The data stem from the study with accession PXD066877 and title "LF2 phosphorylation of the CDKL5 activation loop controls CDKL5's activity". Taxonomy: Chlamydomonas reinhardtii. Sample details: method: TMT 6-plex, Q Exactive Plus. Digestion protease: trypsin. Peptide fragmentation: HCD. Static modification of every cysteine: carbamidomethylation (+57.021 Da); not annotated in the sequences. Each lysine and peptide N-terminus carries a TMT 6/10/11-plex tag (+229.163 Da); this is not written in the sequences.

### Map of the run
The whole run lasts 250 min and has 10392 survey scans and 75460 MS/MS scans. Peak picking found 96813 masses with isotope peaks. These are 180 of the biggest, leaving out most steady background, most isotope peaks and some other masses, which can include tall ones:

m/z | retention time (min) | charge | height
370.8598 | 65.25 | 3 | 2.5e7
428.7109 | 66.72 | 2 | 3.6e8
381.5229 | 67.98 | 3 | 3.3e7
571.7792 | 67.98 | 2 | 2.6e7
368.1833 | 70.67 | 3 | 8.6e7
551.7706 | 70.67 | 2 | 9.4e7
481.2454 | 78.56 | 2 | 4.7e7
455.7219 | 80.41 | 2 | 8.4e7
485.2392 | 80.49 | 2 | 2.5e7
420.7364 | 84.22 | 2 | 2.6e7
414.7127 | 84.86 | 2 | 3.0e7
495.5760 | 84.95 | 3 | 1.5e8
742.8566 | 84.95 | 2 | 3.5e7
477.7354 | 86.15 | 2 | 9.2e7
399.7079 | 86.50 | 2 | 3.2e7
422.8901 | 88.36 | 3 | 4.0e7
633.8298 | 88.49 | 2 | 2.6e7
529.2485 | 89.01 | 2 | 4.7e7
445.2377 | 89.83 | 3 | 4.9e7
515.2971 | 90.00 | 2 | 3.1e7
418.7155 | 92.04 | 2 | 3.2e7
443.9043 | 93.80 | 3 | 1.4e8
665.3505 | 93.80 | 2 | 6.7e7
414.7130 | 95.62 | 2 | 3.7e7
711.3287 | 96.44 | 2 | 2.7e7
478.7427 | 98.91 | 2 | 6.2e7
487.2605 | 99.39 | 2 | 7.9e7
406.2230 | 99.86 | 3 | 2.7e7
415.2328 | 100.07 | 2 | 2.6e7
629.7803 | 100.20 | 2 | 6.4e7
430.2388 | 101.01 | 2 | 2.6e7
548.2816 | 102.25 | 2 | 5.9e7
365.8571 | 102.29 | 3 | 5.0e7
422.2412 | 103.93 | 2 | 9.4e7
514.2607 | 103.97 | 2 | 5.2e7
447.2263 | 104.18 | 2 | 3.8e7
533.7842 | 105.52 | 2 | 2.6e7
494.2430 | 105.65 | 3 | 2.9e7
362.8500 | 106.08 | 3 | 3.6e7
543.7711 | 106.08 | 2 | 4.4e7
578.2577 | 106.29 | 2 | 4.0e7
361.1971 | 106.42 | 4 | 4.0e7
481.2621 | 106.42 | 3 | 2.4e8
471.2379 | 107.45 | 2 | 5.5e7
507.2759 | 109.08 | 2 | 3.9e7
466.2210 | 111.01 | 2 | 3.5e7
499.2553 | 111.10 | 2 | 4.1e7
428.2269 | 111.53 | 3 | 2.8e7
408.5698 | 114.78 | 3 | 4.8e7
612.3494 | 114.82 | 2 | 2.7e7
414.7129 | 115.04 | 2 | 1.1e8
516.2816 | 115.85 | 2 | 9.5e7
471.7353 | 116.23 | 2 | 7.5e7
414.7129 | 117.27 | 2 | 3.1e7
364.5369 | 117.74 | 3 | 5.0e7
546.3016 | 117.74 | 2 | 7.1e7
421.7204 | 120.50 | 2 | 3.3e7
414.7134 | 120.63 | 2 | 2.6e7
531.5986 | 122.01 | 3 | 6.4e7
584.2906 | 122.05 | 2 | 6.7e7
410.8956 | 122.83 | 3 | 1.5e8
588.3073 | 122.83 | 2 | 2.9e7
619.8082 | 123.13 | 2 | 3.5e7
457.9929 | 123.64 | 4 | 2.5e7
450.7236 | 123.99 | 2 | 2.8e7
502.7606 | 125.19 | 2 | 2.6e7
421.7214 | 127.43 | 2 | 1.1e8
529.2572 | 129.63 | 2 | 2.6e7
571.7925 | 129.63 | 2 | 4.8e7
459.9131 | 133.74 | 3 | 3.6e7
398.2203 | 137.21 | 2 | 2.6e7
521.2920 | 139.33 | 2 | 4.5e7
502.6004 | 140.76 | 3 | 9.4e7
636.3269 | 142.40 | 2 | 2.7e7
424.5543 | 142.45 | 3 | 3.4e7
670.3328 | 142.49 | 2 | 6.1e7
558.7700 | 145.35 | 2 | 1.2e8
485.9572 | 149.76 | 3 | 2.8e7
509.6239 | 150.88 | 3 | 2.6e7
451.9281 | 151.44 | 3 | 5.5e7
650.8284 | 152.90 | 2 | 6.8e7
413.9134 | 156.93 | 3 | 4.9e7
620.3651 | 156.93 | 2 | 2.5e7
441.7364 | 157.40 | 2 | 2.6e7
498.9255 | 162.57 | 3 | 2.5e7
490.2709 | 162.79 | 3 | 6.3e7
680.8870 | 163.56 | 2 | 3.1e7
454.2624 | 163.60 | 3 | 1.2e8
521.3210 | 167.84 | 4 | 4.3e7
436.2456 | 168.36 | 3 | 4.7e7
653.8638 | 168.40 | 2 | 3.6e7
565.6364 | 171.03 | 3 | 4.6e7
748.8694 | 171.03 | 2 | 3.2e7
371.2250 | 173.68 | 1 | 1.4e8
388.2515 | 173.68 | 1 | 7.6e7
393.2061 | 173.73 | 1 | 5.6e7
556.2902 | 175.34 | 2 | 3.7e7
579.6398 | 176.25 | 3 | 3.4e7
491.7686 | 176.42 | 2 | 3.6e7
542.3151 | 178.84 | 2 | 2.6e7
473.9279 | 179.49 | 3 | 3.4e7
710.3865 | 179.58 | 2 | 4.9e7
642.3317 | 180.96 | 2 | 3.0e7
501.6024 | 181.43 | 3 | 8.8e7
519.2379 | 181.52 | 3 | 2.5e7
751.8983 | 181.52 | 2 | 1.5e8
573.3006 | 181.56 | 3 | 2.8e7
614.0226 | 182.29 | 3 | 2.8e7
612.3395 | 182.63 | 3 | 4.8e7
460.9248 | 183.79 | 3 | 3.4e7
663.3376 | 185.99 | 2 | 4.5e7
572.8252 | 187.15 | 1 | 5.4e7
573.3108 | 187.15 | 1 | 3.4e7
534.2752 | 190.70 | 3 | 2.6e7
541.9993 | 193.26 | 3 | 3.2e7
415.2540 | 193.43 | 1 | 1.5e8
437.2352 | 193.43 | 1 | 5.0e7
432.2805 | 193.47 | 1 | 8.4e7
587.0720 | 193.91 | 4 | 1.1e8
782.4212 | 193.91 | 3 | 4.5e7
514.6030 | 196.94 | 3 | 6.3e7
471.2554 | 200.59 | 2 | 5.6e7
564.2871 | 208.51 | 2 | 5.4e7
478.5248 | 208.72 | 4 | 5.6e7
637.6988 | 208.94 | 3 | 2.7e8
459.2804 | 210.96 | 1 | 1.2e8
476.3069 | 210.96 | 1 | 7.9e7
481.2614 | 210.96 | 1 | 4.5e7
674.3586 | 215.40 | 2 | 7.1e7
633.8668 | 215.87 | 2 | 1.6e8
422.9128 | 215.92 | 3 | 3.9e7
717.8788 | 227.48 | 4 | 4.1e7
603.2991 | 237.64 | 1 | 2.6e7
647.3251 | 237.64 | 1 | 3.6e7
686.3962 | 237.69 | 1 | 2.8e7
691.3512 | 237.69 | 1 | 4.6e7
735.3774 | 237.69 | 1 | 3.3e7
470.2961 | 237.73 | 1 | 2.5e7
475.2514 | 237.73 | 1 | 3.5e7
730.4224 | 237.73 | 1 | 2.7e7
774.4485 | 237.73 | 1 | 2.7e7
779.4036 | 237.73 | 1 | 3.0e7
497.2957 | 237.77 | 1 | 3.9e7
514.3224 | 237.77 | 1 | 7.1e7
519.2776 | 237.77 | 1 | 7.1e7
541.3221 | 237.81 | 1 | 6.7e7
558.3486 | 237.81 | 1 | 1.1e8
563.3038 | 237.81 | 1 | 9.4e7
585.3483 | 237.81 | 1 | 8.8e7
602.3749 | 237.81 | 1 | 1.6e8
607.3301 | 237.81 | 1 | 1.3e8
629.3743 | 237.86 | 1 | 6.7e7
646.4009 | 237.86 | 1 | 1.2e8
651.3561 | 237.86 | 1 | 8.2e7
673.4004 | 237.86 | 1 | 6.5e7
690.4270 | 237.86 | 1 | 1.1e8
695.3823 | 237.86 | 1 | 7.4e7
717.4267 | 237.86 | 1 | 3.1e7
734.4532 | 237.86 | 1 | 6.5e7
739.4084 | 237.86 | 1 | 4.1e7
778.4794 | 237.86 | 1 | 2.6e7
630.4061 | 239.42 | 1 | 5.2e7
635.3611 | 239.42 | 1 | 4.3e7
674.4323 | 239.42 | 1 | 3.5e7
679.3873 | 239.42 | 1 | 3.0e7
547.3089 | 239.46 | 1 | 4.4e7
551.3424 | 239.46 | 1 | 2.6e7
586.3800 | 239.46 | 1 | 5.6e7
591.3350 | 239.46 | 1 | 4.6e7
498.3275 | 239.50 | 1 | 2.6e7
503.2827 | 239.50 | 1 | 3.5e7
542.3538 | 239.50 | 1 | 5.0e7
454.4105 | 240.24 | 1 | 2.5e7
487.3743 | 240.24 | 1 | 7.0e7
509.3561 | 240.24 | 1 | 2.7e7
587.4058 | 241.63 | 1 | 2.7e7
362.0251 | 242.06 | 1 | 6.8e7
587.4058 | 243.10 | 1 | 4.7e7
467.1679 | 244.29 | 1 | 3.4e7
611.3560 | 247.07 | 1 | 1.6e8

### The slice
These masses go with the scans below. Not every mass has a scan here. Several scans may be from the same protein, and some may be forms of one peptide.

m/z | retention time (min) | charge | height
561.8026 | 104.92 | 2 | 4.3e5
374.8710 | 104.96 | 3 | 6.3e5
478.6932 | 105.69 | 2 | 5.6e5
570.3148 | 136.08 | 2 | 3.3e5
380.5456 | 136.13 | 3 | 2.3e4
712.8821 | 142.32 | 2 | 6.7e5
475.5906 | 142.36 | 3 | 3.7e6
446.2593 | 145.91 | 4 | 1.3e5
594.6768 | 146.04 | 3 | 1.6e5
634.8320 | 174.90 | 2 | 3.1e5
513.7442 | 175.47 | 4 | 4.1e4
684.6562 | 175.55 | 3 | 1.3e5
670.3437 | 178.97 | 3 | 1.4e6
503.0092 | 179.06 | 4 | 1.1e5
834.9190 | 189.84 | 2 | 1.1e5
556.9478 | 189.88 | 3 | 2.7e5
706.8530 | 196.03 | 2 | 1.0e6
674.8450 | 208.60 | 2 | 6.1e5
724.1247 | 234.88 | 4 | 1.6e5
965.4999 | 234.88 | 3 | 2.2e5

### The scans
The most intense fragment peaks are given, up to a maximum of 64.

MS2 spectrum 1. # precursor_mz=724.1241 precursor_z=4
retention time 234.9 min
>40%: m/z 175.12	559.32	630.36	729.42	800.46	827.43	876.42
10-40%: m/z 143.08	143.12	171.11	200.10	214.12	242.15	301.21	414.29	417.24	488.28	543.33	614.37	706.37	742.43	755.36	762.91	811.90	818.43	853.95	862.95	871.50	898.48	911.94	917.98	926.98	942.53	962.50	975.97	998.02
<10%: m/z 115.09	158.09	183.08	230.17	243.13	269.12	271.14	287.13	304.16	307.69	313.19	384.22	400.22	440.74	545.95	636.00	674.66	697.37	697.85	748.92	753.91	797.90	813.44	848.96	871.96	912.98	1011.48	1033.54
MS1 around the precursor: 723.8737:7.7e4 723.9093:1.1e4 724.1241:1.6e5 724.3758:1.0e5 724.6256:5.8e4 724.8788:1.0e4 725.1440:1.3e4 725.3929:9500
Ions assigned:
175.12,y1
304.16,y2
417.24,y3
488.28,y4
559.32,y5
630.36,y6
729.42,y7
800.46,y8
871.50,y9
942.53,y10
301.21,b1
414.29,b2
543.33,b3
614.37,b4
742.43,b5
697.85,b10 2+
755.36,b11 2+
811.90,b12 2+
876.42,b13 2+
911.94,b14 2+
975.97,b15 2+
1011.48,b16 2+
158.09,y1-NH3
287.13,y2-NH3
400.22,y3-NH3
898.48,b7-H3PO4
706.37,b11-H3PO4 2+
762.91,b12-H3PO4 2+
827.43,b13-H3PO4 2+
862.95,b14-H3PO4 2+
926.98,b15-H3PO4 2+
962.50,b16-H3PO4 2+
998.02,b17-H3PO4 2+
1033.54,b18-H3PO4 2+
115.09,int AA-CO
143.08,int AA
143.12,int AV-CO
171.11,int AV
200.10,int AQ
214.12,int AAA
242.15,int AAV
243.13,int LE
271.14,int AQA
313.19,int AAAV
230.17,cleaved tag
Assignment: ALEAQS(+79.97)SLERDLEAQAAAVAAALER picked at isotope +1
Estimated probability: 65%
Alternatives: ALEAQSS(+79.97)LERDLEAQAAAVAAALER picked at isotope +1 (35%)
The site of the modification is ambiguous.
Protein: Uncharacterized protein (CHLRE_03g144544v5, A0A2K3DV43)

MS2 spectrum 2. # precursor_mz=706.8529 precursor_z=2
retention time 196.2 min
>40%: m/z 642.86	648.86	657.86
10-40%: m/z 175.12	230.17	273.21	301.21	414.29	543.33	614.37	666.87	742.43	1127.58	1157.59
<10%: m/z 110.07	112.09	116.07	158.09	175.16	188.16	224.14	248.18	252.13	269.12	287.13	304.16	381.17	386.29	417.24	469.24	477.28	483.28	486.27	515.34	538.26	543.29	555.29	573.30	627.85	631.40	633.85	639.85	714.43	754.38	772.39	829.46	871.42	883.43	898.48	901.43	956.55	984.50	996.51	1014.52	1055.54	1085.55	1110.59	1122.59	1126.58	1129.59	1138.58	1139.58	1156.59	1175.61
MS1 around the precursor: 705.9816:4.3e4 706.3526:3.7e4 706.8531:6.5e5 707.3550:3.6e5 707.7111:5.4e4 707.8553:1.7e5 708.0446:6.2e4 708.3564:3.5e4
Ions assigned:
175.12,y1
304.16,y2
417.24,y3
301.21,b1
414.29,b2
543.33,b3
614.37,b4
742.43,b5
829.46,b6
158.09,y1-NH3
287.13,y2-NH3
486.27,y4-H3PO4
573.30,y5-H3PO4
772.39,y7-H3PO4
901.43,y8-H3PO4
1014.52,y9-H3PO4
898.48,b7-H3PO4
273.21,a1
386.29,a2
515.34,a3
714.43,a5
657.86,precursor-H3PO4 2+
112.09,Imm-R-NH3
230.17,cleaved tag
Assignment: ALEAQSS(+79.97)LER
Estimated probability: 98%
Alternatives: -
Protein: Uncharacterized protein (CHLRE_03g144544v5, A0A2K3DV43)

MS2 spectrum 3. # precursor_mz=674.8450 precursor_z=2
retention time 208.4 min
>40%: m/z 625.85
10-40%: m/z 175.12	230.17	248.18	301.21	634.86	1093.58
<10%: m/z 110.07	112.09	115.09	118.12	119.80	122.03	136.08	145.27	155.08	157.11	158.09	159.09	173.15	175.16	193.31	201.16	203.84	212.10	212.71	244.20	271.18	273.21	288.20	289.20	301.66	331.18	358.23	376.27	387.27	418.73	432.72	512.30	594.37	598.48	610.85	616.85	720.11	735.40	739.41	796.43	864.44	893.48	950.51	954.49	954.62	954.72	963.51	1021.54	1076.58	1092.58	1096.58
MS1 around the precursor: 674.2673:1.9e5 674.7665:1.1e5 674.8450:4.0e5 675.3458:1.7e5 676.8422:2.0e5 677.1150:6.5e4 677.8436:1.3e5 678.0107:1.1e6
Ions assigned:
175.12,y1
288.20,y2
387.27,y3
301.21,b1
358.23,b2
512.30,b4
157.11,y1-H2O
158.09,y1-NH3
271.18,y2-NH3
739.41,y7-H3PO4
796.43,y8-H3PO4
893.48,y9-H3PO4
950.51,y10-H3PO4
735.40,b7-H3PO4
864.44,b8-H3PO4
963.51,b9-H3PO4
273.21,a1
625.85,precursor-H3PO4 2+
155.08,int GP
212.10,int GPG
112.09,Imm-R-NH3
230.17,cleaved tag
Assignment: AGPGPGS(+79.97)EVLR
Estimated probability: 99%
Alternatives: -
Protein: Uncharacterized protein (CHLRE_03g174800v5, A0A2K3DXC2)

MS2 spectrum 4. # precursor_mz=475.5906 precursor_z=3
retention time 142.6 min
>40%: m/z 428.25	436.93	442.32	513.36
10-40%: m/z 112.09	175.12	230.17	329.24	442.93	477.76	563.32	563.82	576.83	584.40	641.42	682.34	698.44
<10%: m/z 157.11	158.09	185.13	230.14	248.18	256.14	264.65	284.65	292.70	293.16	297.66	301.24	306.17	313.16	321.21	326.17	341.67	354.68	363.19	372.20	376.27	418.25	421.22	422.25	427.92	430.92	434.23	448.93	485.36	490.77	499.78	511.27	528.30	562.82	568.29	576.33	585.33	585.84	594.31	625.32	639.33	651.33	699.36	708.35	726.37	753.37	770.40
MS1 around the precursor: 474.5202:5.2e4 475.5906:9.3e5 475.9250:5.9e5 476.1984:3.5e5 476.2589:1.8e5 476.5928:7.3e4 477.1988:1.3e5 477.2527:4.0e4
Ions assigned:
175.12,y1
230.14,y3 2+
329.24,b1
442.32,b2
513.36,b3
584.40,b4
641.42,b5
698.44,b6
157.11,y1-H2O
158.09,y1-NH3
528.30,y4-H3PO4
264.65,y4-H3PO4 2+
372.20,y7-H3PO4 2+
499.78,y10-H3PO4 2+
576.83,b10-H3PO4 2+
301.24,a1
485.36,a3
442.93,precursor-H3PO4 3+
112.09,Imm-R-NH3
230.17,cleaved tag
Assignment: VLAAGGTS(+79.97)QRR
Estimated probability: 98%
Alternatives: -
Protein: Uncharacterized protein (CHLRE_03g174800v5, A0A2K3DXC2)

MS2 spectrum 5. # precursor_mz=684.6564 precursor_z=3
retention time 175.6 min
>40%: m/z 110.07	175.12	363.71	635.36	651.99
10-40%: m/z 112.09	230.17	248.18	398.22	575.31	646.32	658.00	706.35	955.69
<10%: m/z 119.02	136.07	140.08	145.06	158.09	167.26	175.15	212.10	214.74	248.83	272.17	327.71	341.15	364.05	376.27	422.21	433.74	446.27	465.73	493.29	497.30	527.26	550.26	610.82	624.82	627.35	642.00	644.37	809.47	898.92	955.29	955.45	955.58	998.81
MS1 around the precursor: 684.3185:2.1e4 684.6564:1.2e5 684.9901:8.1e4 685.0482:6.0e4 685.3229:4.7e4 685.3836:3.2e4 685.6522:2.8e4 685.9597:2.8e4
Ions assigned:
175.12,y1
446.27,y4
575.31,y5
706.35,y6
422.21,y7 2+
465.73,y8 2+
363.71,b4 2+
158.09,y1-NH3
497.30,b2-NH3
398.22,b5-H3PO4 2+
433.74,b6-H3PO4 2+
624.82,b10-H3PO4 2+
651.99,precursor-H3PO4 3+
110.07,Imm-H
112.09,Imm-R-NH3
230.17,cleaved tag
Assignment: QRPDS(+79.97)ASASHMEASLR
Estimated probability: 98%
Alternatives: -
Protein: Uncharacterized protein (CHLRE_03g144544v5, A0A2K3DV43)

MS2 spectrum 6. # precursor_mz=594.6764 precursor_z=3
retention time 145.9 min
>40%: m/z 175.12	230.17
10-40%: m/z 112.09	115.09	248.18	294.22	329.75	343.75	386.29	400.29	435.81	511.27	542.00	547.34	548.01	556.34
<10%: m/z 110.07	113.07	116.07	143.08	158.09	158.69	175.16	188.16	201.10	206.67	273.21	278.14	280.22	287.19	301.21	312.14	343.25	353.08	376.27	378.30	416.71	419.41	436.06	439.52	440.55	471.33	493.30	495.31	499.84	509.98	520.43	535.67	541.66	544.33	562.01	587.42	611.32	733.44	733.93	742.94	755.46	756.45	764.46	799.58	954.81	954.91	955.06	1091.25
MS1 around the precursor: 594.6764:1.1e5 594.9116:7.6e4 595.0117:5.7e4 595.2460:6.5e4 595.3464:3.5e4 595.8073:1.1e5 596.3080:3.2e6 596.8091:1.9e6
Ions assigned:
175.12,y1
587.42,b1
294.22,b1 2+
343.75,b2 2+
799.58,b3
400.29,b3 2+
435.81,b4 2+
471.33,b5 2+
499.84,b6 2+
158.09,y1-NH3
755.46,b11-H3PO4 2+
562.01,precursor-H3PO4 3+
112.09,Imm-R-NH3
230.17,cleaved tag
Assignment: KVLAAGGTS(+79.97)QRR
Estimated probability: 65%
Alternatives: KVLAAGGT(+79.97)SQRR (30%)
The site of the modification is ambiguous.
Protein: Uncharacterized protein (CHLRE_03g174800v5, A0A2K3DXC2)

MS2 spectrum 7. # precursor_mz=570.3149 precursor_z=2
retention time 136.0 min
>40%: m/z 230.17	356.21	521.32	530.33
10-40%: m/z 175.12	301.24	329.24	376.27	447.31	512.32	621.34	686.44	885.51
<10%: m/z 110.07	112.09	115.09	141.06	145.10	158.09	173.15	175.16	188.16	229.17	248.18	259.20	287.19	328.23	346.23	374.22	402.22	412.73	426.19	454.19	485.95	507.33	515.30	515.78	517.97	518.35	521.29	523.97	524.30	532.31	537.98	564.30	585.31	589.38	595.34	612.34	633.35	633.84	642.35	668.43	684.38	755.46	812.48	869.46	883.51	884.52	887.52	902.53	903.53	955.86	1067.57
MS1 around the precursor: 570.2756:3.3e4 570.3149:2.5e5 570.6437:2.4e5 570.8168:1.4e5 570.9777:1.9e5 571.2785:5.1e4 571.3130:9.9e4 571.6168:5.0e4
Ions assigned:
376.27,y1
447.31,y2
518.35,y3
589.38,y4
686.44,y5
287.19,b1
454.19,b2
755.46,y6-H3PO4
356.21,b2-H3PO4
524.30,b4-H3PO4
595.34,b5-H3PO4
259.20,a1
426.19,a2
521.32,precursor-H3PO4 2+
230.17,cleaved tag
Assignment: GS(+79.97)PAAAK
Estimated probability: 99%
Alternatives: -
Protein: Uncharacterized protein (CHLRE_03g174800v5, A0A2K3DXC2)

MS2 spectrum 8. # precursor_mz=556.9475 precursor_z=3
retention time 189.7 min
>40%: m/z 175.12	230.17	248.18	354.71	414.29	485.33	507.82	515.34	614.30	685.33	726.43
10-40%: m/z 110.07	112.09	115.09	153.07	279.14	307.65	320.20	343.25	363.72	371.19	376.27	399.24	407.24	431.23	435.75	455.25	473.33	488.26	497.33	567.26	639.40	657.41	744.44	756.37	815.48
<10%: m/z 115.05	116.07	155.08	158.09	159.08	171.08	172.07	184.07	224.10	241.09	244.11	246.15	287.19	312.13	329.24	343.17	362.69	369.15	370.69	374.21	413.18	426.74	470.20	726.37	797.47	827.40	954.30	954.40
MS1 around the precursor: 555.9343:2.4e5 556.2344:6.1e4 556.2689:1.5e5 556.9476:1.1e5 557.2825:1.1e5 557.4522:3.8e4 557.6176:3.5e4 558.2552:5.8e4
Ions assigned:
175.12,y1
246.15,y2
374.21,y4
431.23,y5
488.26,y6
343.25,b1
414.29,b2
485.33,b3
657.41,b5
744.44,b6
815.48,b7
158.09,y1-NH3
279.14,y7-H3PO4 2+
614.30,y8-H3PO4
307.65,y8-H3PO4 2+
685.33,y9-H3PO4
343.17,y9-H3PO4 2+
756.37,y10-H3PO4
827.40,y11-H3PO4
639.40,b5-H2O
726.43,b6-H2O
797.47,b7-H2O
115.05,int GG
159.08,int SA
172.07,int GGG
112.09,Imm-R-NH3
230.17,cleaved tag
Assignment: LAAATSAAAGS(+79.97)GGGAAR
Estimated probability: 99%
Alternatives: -
Protein: Uncharacterized protein (CHLRE_03g144544v5, A0A2K3DV43)

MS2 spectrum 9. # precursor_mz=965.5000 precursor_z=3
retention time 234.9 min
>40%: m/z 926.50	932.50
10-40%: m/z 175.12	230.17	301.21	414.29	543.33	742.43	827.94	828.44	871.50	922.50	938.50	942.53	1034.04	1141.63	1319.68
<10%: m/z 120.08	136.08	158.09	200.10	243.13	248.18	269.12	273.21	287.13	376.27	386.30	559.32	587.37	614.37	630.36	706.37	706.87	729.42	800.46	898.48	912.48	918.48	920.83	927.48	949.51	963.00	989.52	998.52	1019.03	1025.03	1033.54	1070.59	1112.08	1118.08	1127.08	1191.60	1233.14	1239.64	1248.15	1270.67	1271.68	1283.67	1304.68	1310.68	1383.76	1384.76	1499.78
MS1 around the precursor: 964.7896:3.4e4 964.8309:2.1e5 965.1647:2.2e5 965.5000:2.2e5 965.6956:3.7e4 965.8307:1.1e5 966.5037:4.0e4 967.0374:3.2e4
Ions assigned:
175.12,y1
559.32,y5
630.36,y6
729.42,y7
800.46,y8
871.50,y9
942.53,y10
1070.59,y11
1141.63,y12
1270.67,y13
1383.76,y14
827.94,y16 2+
301.21,b1
414.29,b2
543.33,b3
614.37,b4
742.43,b5
158.09,y1-NH3
287.13,y2-NH3
898.48,b7-H3PO4
706.37,b11-H3PO4 2+
1033.54,b18-H3PO4 2+
1310.68,b24-H3PO4 2+
273.21,a1
386.30,a2
230.17,cleaved tag
706.87,b11-H3PO4 2+ isotope
828.44,y16 2+ isotope
1034.04,b18-H3PO4 2+ isotope
1271.68,y13 isotope
1384.76,y14 isotope
Assignment: ALEAQS(+79.97)SLERDLEAQAAAVAAALER picked at isotope +2
Estimated probability: 55%
Alternatives: ALEAQSS(+79.97)LERDLEAQAAAVAAALER picked at isotope +2 (40%)
The site of the modification is ambiguous.
Protein: Uncharacterized protein (CHLRE_03g144544v5, A0A2K3DV43)

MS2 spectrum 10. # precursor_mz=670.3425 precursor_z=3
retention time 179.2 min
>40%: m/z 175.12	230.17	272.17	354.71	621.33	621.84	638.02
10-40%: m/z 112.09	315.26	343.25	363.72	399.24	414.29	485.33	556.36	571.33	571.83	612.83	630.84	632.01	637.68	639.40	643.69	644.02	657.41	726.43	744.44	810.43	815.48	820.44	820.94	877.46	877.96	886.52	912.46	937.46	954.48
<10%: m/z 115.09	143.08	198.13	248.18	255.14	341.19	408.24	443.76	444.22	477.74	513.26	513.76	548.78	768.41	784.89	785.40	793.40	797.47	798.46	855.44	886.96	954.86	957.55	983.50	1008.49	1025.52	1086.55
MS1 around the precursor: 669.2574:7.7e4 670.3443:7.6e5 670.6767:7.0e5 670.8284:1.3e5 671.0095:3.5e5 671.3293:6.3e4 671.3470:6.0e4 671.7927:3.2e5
Relative to scan 8, this peptide measures about 340.18 Da heavier. The peaks in common include scan 8's b1, b2, b3, b5, b6, b7 and y1.
Ions assigned:
175.12,y1
272.17,y2
343.25,b1
414.29,b2
485.33,b3
556.36,b4
657.41,b5
744.44,b6
815.48,b7
886.52,b8
957.55,b9
255.14,y2-NH3
341.19,y3-H3PO4
810.43,y9-H3PO4
954.48,y11-H3PO4
477.74,y11-H3PO4 2+
1025.52,y12-H3PO4
513.26,y12-H3PO4 2+
548.78,y13-H3PO4 2+
784.89,y19-H3PO4 2+
639.40,b5-H2O
726.43,b6-H2O
797.47,b7-H2O
820.44,b18-H3PO4 2+
315.26,a1
637.68,precursor-H3PO4 3+
115.09,int AA-CO
143.08,int AA
112.09,Imm-R-NH3
230.17,cleaved tag
513.76,y12-H3PO4 2+ isotope
785.40,y19-H3PO4 2+ isotope
820.94,b18-H3PO4 2+ isotope
Assignment: LAAATSAAAGSGGGAARS(+79.97)PR
Estimated probability: 99%
Alternatives: -
Protein: Uncharacterized protein (CHLRE_03g144544v5, A0A2K3DV43)

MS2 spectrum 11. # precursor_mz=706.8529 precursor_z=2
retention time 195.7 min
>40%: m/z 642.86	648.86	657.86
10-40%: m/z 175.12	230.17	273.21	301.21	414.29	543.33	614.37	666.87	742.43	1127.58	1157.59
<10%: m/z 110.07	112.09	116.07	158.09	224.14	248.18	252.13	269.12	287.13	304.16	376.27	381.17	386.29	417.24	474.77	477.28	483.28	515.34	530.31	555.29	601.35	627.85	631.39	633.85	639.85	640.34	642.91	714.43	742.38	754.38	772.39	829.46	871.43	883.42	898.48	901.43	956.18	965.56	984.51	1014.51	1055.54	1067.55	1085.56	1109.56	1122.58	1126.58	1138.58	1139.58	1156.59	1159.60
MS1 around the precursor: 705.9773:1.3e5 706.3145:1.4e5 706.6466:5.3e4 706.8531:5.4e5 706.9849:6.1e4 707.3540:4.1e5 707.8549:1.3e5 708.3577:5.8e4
The same precursor as scan 2. Shared peaks include scan 2's b2, b3, b4, b5, b6, y1, y2 and y3.
Ions assigned:
175.12,y1
304.16,y2
417.24,y3
301.21,b1
414.29,b2
543.33,b3
614.37,b4
742.43,b5
829.46,b6
158.09,y1-NH3
287.13,y2-NH3
772.39,y7-H3PO4
901.43,y8-H3PO4
1014.51,y9-H3PO4
898.48,b7-H3PO4
273.21,a1
386.29,a2
515.34,a3
714.43,a5
657.86,precursor-H3PO4 2+
112.09,Imm-R-NH3
230.17,cleaved tag
Assignment: ALEAQSS(+79.97)LER
Estimated probability: 95%
Alternatives: -
Protein: Uncharacterized protein (CHLRE_03g144544v5, A0A2K3DV43)

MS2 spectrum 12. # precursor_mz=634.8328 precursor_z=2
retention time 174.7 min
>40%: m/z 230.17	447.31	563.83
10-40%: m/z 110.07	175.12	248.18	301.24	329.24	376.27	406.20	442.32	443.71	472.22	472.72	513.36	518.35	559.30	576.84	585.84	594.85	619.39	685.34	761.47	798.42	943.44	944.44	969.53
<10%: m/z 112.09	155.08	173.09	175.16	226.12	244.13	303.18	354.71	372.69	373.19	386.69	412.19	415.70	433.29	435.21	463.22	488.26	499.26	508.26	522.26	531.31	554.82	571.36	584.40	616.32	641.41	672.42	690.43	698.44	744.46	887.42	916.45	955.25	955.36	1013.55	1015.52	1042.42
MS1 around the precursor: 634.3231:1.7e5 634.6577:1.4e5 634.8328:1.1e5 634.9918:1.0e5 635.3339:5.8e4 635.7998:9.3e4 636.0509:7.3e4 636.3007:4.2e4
Relative to scan 4, this peptide measures about 156.10 Da lighter. The peaks in common include scan 4's b1, b2, b3, b4, b5, b6 and y1.
Ions assigned:
175.12,y1
303.18,y2
329.24,b1
442.32,b2
513.36,b3
584.40,b4
641.41,b5
698.44,b6
301.24,a1
585.84,precursor-H3PO4 2+
112.09,Imm-R-NH3
230.17,cleaved tag
Assignment: VLAAGGTS(+79.97)QR
Estimated probability: 75%
Alternatives: VLAAGGT(+79.97)SQR (25%)
The site of the modification is ambiguous.
Protein: Uncharacterized protein (CHLRE_03g174800v5, A0A2K3DXC2)

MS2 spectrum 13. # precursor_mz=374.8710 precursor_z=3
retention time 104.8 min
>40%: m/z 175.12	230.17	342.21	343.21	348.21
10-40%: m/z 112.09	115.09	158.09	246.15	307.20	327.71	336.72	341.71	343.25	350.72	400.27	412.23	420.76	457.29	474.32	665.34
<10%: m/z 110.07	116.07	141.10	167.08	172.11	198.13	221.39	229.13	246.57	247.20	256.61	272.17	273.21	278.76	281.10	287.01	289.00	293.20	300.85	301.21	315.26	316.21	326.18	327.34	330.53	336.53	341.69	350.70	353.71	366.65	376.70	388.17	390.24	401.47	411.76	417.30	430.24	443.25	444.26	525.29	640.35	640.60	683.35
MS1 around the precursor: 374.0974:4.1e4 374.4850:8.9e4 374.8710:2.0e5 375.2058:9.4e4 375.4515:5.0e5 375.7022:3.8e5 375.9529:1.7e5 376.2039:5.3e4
Ions assigned:
175.12,y1
246.15,y2
343.21,y3
172.11,y3 2+
343.25,b1
400.27,b2
457.29,b3
307.20,b4 2+
158.09,y1-NH3
229.13,y2-NH3
326.18,y3-NH3
412.23,y4-H3PO4
341.69,y7-H3PO4 2+
341.71,b5-H3PO4 2+
390.24,b6-H3PO4 2+
315.26,a1
342.21,precursor-H3PO4 3+
112.09,Imm-R-NH3
230.17,cleaved tag
Assignment: IGGRS(+79.97)PAR
Estimated probability: 95%
Alternatives: -
Protein: Uncharacterized protein (CHLRE_03g144544v5, A0A2K3DV43)

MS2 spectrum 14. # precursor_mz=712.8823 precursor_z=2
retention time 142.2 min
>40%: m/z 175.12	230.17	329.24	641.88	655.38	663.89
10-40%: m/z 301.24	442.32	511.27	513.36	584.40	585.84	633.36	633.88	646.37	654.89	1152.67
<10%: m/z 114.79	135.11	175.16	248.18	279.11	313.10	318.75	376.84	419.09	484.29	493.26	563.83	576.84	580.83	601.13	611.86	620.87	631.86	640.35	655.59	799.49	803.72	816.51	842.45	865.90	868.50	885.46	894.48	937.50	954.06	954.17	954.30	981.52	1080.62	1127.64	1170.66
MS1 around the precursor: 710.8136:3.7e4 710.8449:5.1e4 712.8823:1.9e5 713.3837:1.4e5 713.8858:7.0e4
Same neutral mass as scan 4, at another charge and at about the same time. The peaks in common include scan 4's b1, b2, b3, b4 and y1.
Ions assigned:
175.12,y1
329.24,b1
442.32,b2
513.36,b3
584.40,b4
799.49,b7
885.46,y9-H3PO4
868.50,b8-H3PO4
1152.67,b10-H3PO4
576.84,b10-H3PO4 2+
301.24,a1
663.89,precursor-H3PO4 2+
230.17,cleaved tag
Assignment: VLAAGGTS(+79.97)QRR
Estimated probability: 95%
Alternatives: -
Protein: Uncharacterized protein (CHLRE_03g174800v5, A0A2K3DXC2)

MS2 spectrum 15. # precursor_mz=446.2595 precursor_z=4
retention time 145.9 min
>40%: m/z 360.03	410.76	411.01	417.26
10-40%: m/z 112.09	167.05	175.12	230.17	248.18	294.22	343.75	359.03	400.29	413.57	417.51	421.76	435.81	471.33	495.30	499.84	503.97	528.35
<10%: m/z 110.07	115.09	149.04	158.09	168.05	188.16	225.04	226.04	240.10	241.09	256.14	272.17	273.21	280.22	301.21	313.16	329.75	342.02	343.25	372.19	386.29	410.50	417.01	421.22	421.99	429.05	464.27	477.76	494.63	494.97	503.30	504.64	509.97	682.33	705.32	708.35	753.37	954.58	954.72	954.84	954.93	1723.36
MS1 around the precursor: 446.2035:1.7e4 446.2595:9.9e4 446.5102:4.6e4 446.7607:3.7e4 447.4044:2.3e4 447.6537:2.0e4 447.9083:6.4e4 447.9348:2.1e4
Ions assigned:
175.12,y1
294.22,b1 2+
343.75,b2 2+
400.29,b3 2+
435.81,b4 2+
471.33,b5 2+
499.84,b6 2+
528.35,b7 2+
158.09,y1-NH3
372.19,y7-H3PO4 2+
421.76,precursor-H3PO4 4+
112.09,Imm-R-NH3
230.17,cleaved tag
Assignment: KVLAAGGTS(+79.97)QRR
Estimated probability: 70%
Alternatives: KVLAAGGT(+79.97)SQRR (30%)
The site of the modification is ambiguous.
Protein: Uncharacterized protein (CHLRE_03g174800v5, A0A2K3DXC2)

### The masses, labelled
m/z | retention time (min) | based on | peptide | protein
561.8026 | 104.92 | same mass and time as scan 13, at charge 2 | IGGRS(+79.97)PAR | Uncharacterized protein (A0A2K3DV43)
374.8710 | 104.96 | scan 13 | IGGRS(+79.97)PAR | Uncharacterized protein (A0A2K3DV43)
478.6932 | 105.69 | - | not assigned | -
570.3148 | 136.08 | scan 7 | GS(+79.97)PAAAK | Uncharacterized protein (A0A2K3DXC2)
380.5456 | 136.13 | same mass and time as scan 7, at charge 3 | GS(+79.97)PAAAK | Uncharacterized protein (A0A2K3DXC2)
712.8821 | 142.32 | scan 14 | VLAAGGTS(+79.97)QRR | Uncharacterized protein (A0A2K3DXC2)
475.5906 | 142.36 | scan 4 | VLAAGGTS(+79.97)QRR | Uncharacterized protein (A0A2K3DXC2)
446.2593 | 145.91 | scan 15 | KVLAAGGTS(+79.97)QRR (site uncertain) | Uncharacterized protein (A0A2K3DXC2)
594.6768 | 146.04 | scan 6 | KVLAAGGTS(+79.97)QRR (site uncertain) | Uncharacterized protein (A0A2K3DXC2)
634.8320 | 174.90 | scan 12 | VLAAGGTS(+79.97)QR (site uncertain) | Uncharacterized protein (A0A2K3DXC2)
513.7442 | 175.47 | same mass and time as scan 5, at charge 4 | QRPDS(+79.97)ASASHMEASLR | Uncharacterized protein (A0A2K3DV43)
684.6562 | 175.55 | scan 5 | QRPDS(+79.97)ASASHMEASLR | Uncharacterized protein (A0A2K3DV43)
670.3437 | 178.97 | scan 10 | LAAATSAAAGSGGGAARS(+79.97)PR | Uncharacterized protein (A0A2K3DV43)
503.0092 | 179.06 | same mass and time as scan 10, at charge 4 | LAAATSAAAGSGGGAARS(+79.97)PR | Uncharacterized protein (A0A2K3DV43)
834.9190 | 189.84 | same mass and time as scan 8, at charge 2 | LAAATSAAAGS(+79.97)GGGAAR | Uncharacterized protein (A0A2K3DV43)
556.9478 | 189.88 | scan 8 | LAAATSAAAGS(+79.97)GGGAAR | Uncharacterized protein (A0A2K3DV43)
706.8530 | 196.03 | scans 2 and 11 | ALEAQSS(+79.97)LER | Uncharacterized protein (A0A2K3DV43)
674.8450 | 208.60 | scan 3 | AGPGPGS(+79.97)EVLR | Uncharacterized protein (A0A2K3DXC2)
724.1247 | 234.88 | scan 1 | ALEAQS(+79.97)SLERDLEAQAAAVAAALER picked at isotope +1 (site uncertain) | Uncharacterized protein (A0A2K3DV43)
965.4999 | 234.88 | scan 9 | ALEAQS(+79.97)SLERDLEAQAAAVAAALER picked at isotope +2 (site uncertain) | Uncharacterized protein (A0A2K3DV43)

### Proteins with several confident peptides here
- Scans 1, 2, 5, 8, 9, 10, 11 and 13: 6 peptides of Uncharacterized protein (CHLRE_03g144544v5, A0A2K3DV43). These scans cover residues 283-298, 487-506, 527-551 and 602-609 of its 1159 residues.
- Scans 3, 4, 6, 7, 12, 14 and 15: 5 peptides of Uncharacterized protein (CHLRE_03g174800v5, A0A2K3DXC2). These scans cover residues 77-83, 264-275 and 292-302 of its 887 residues.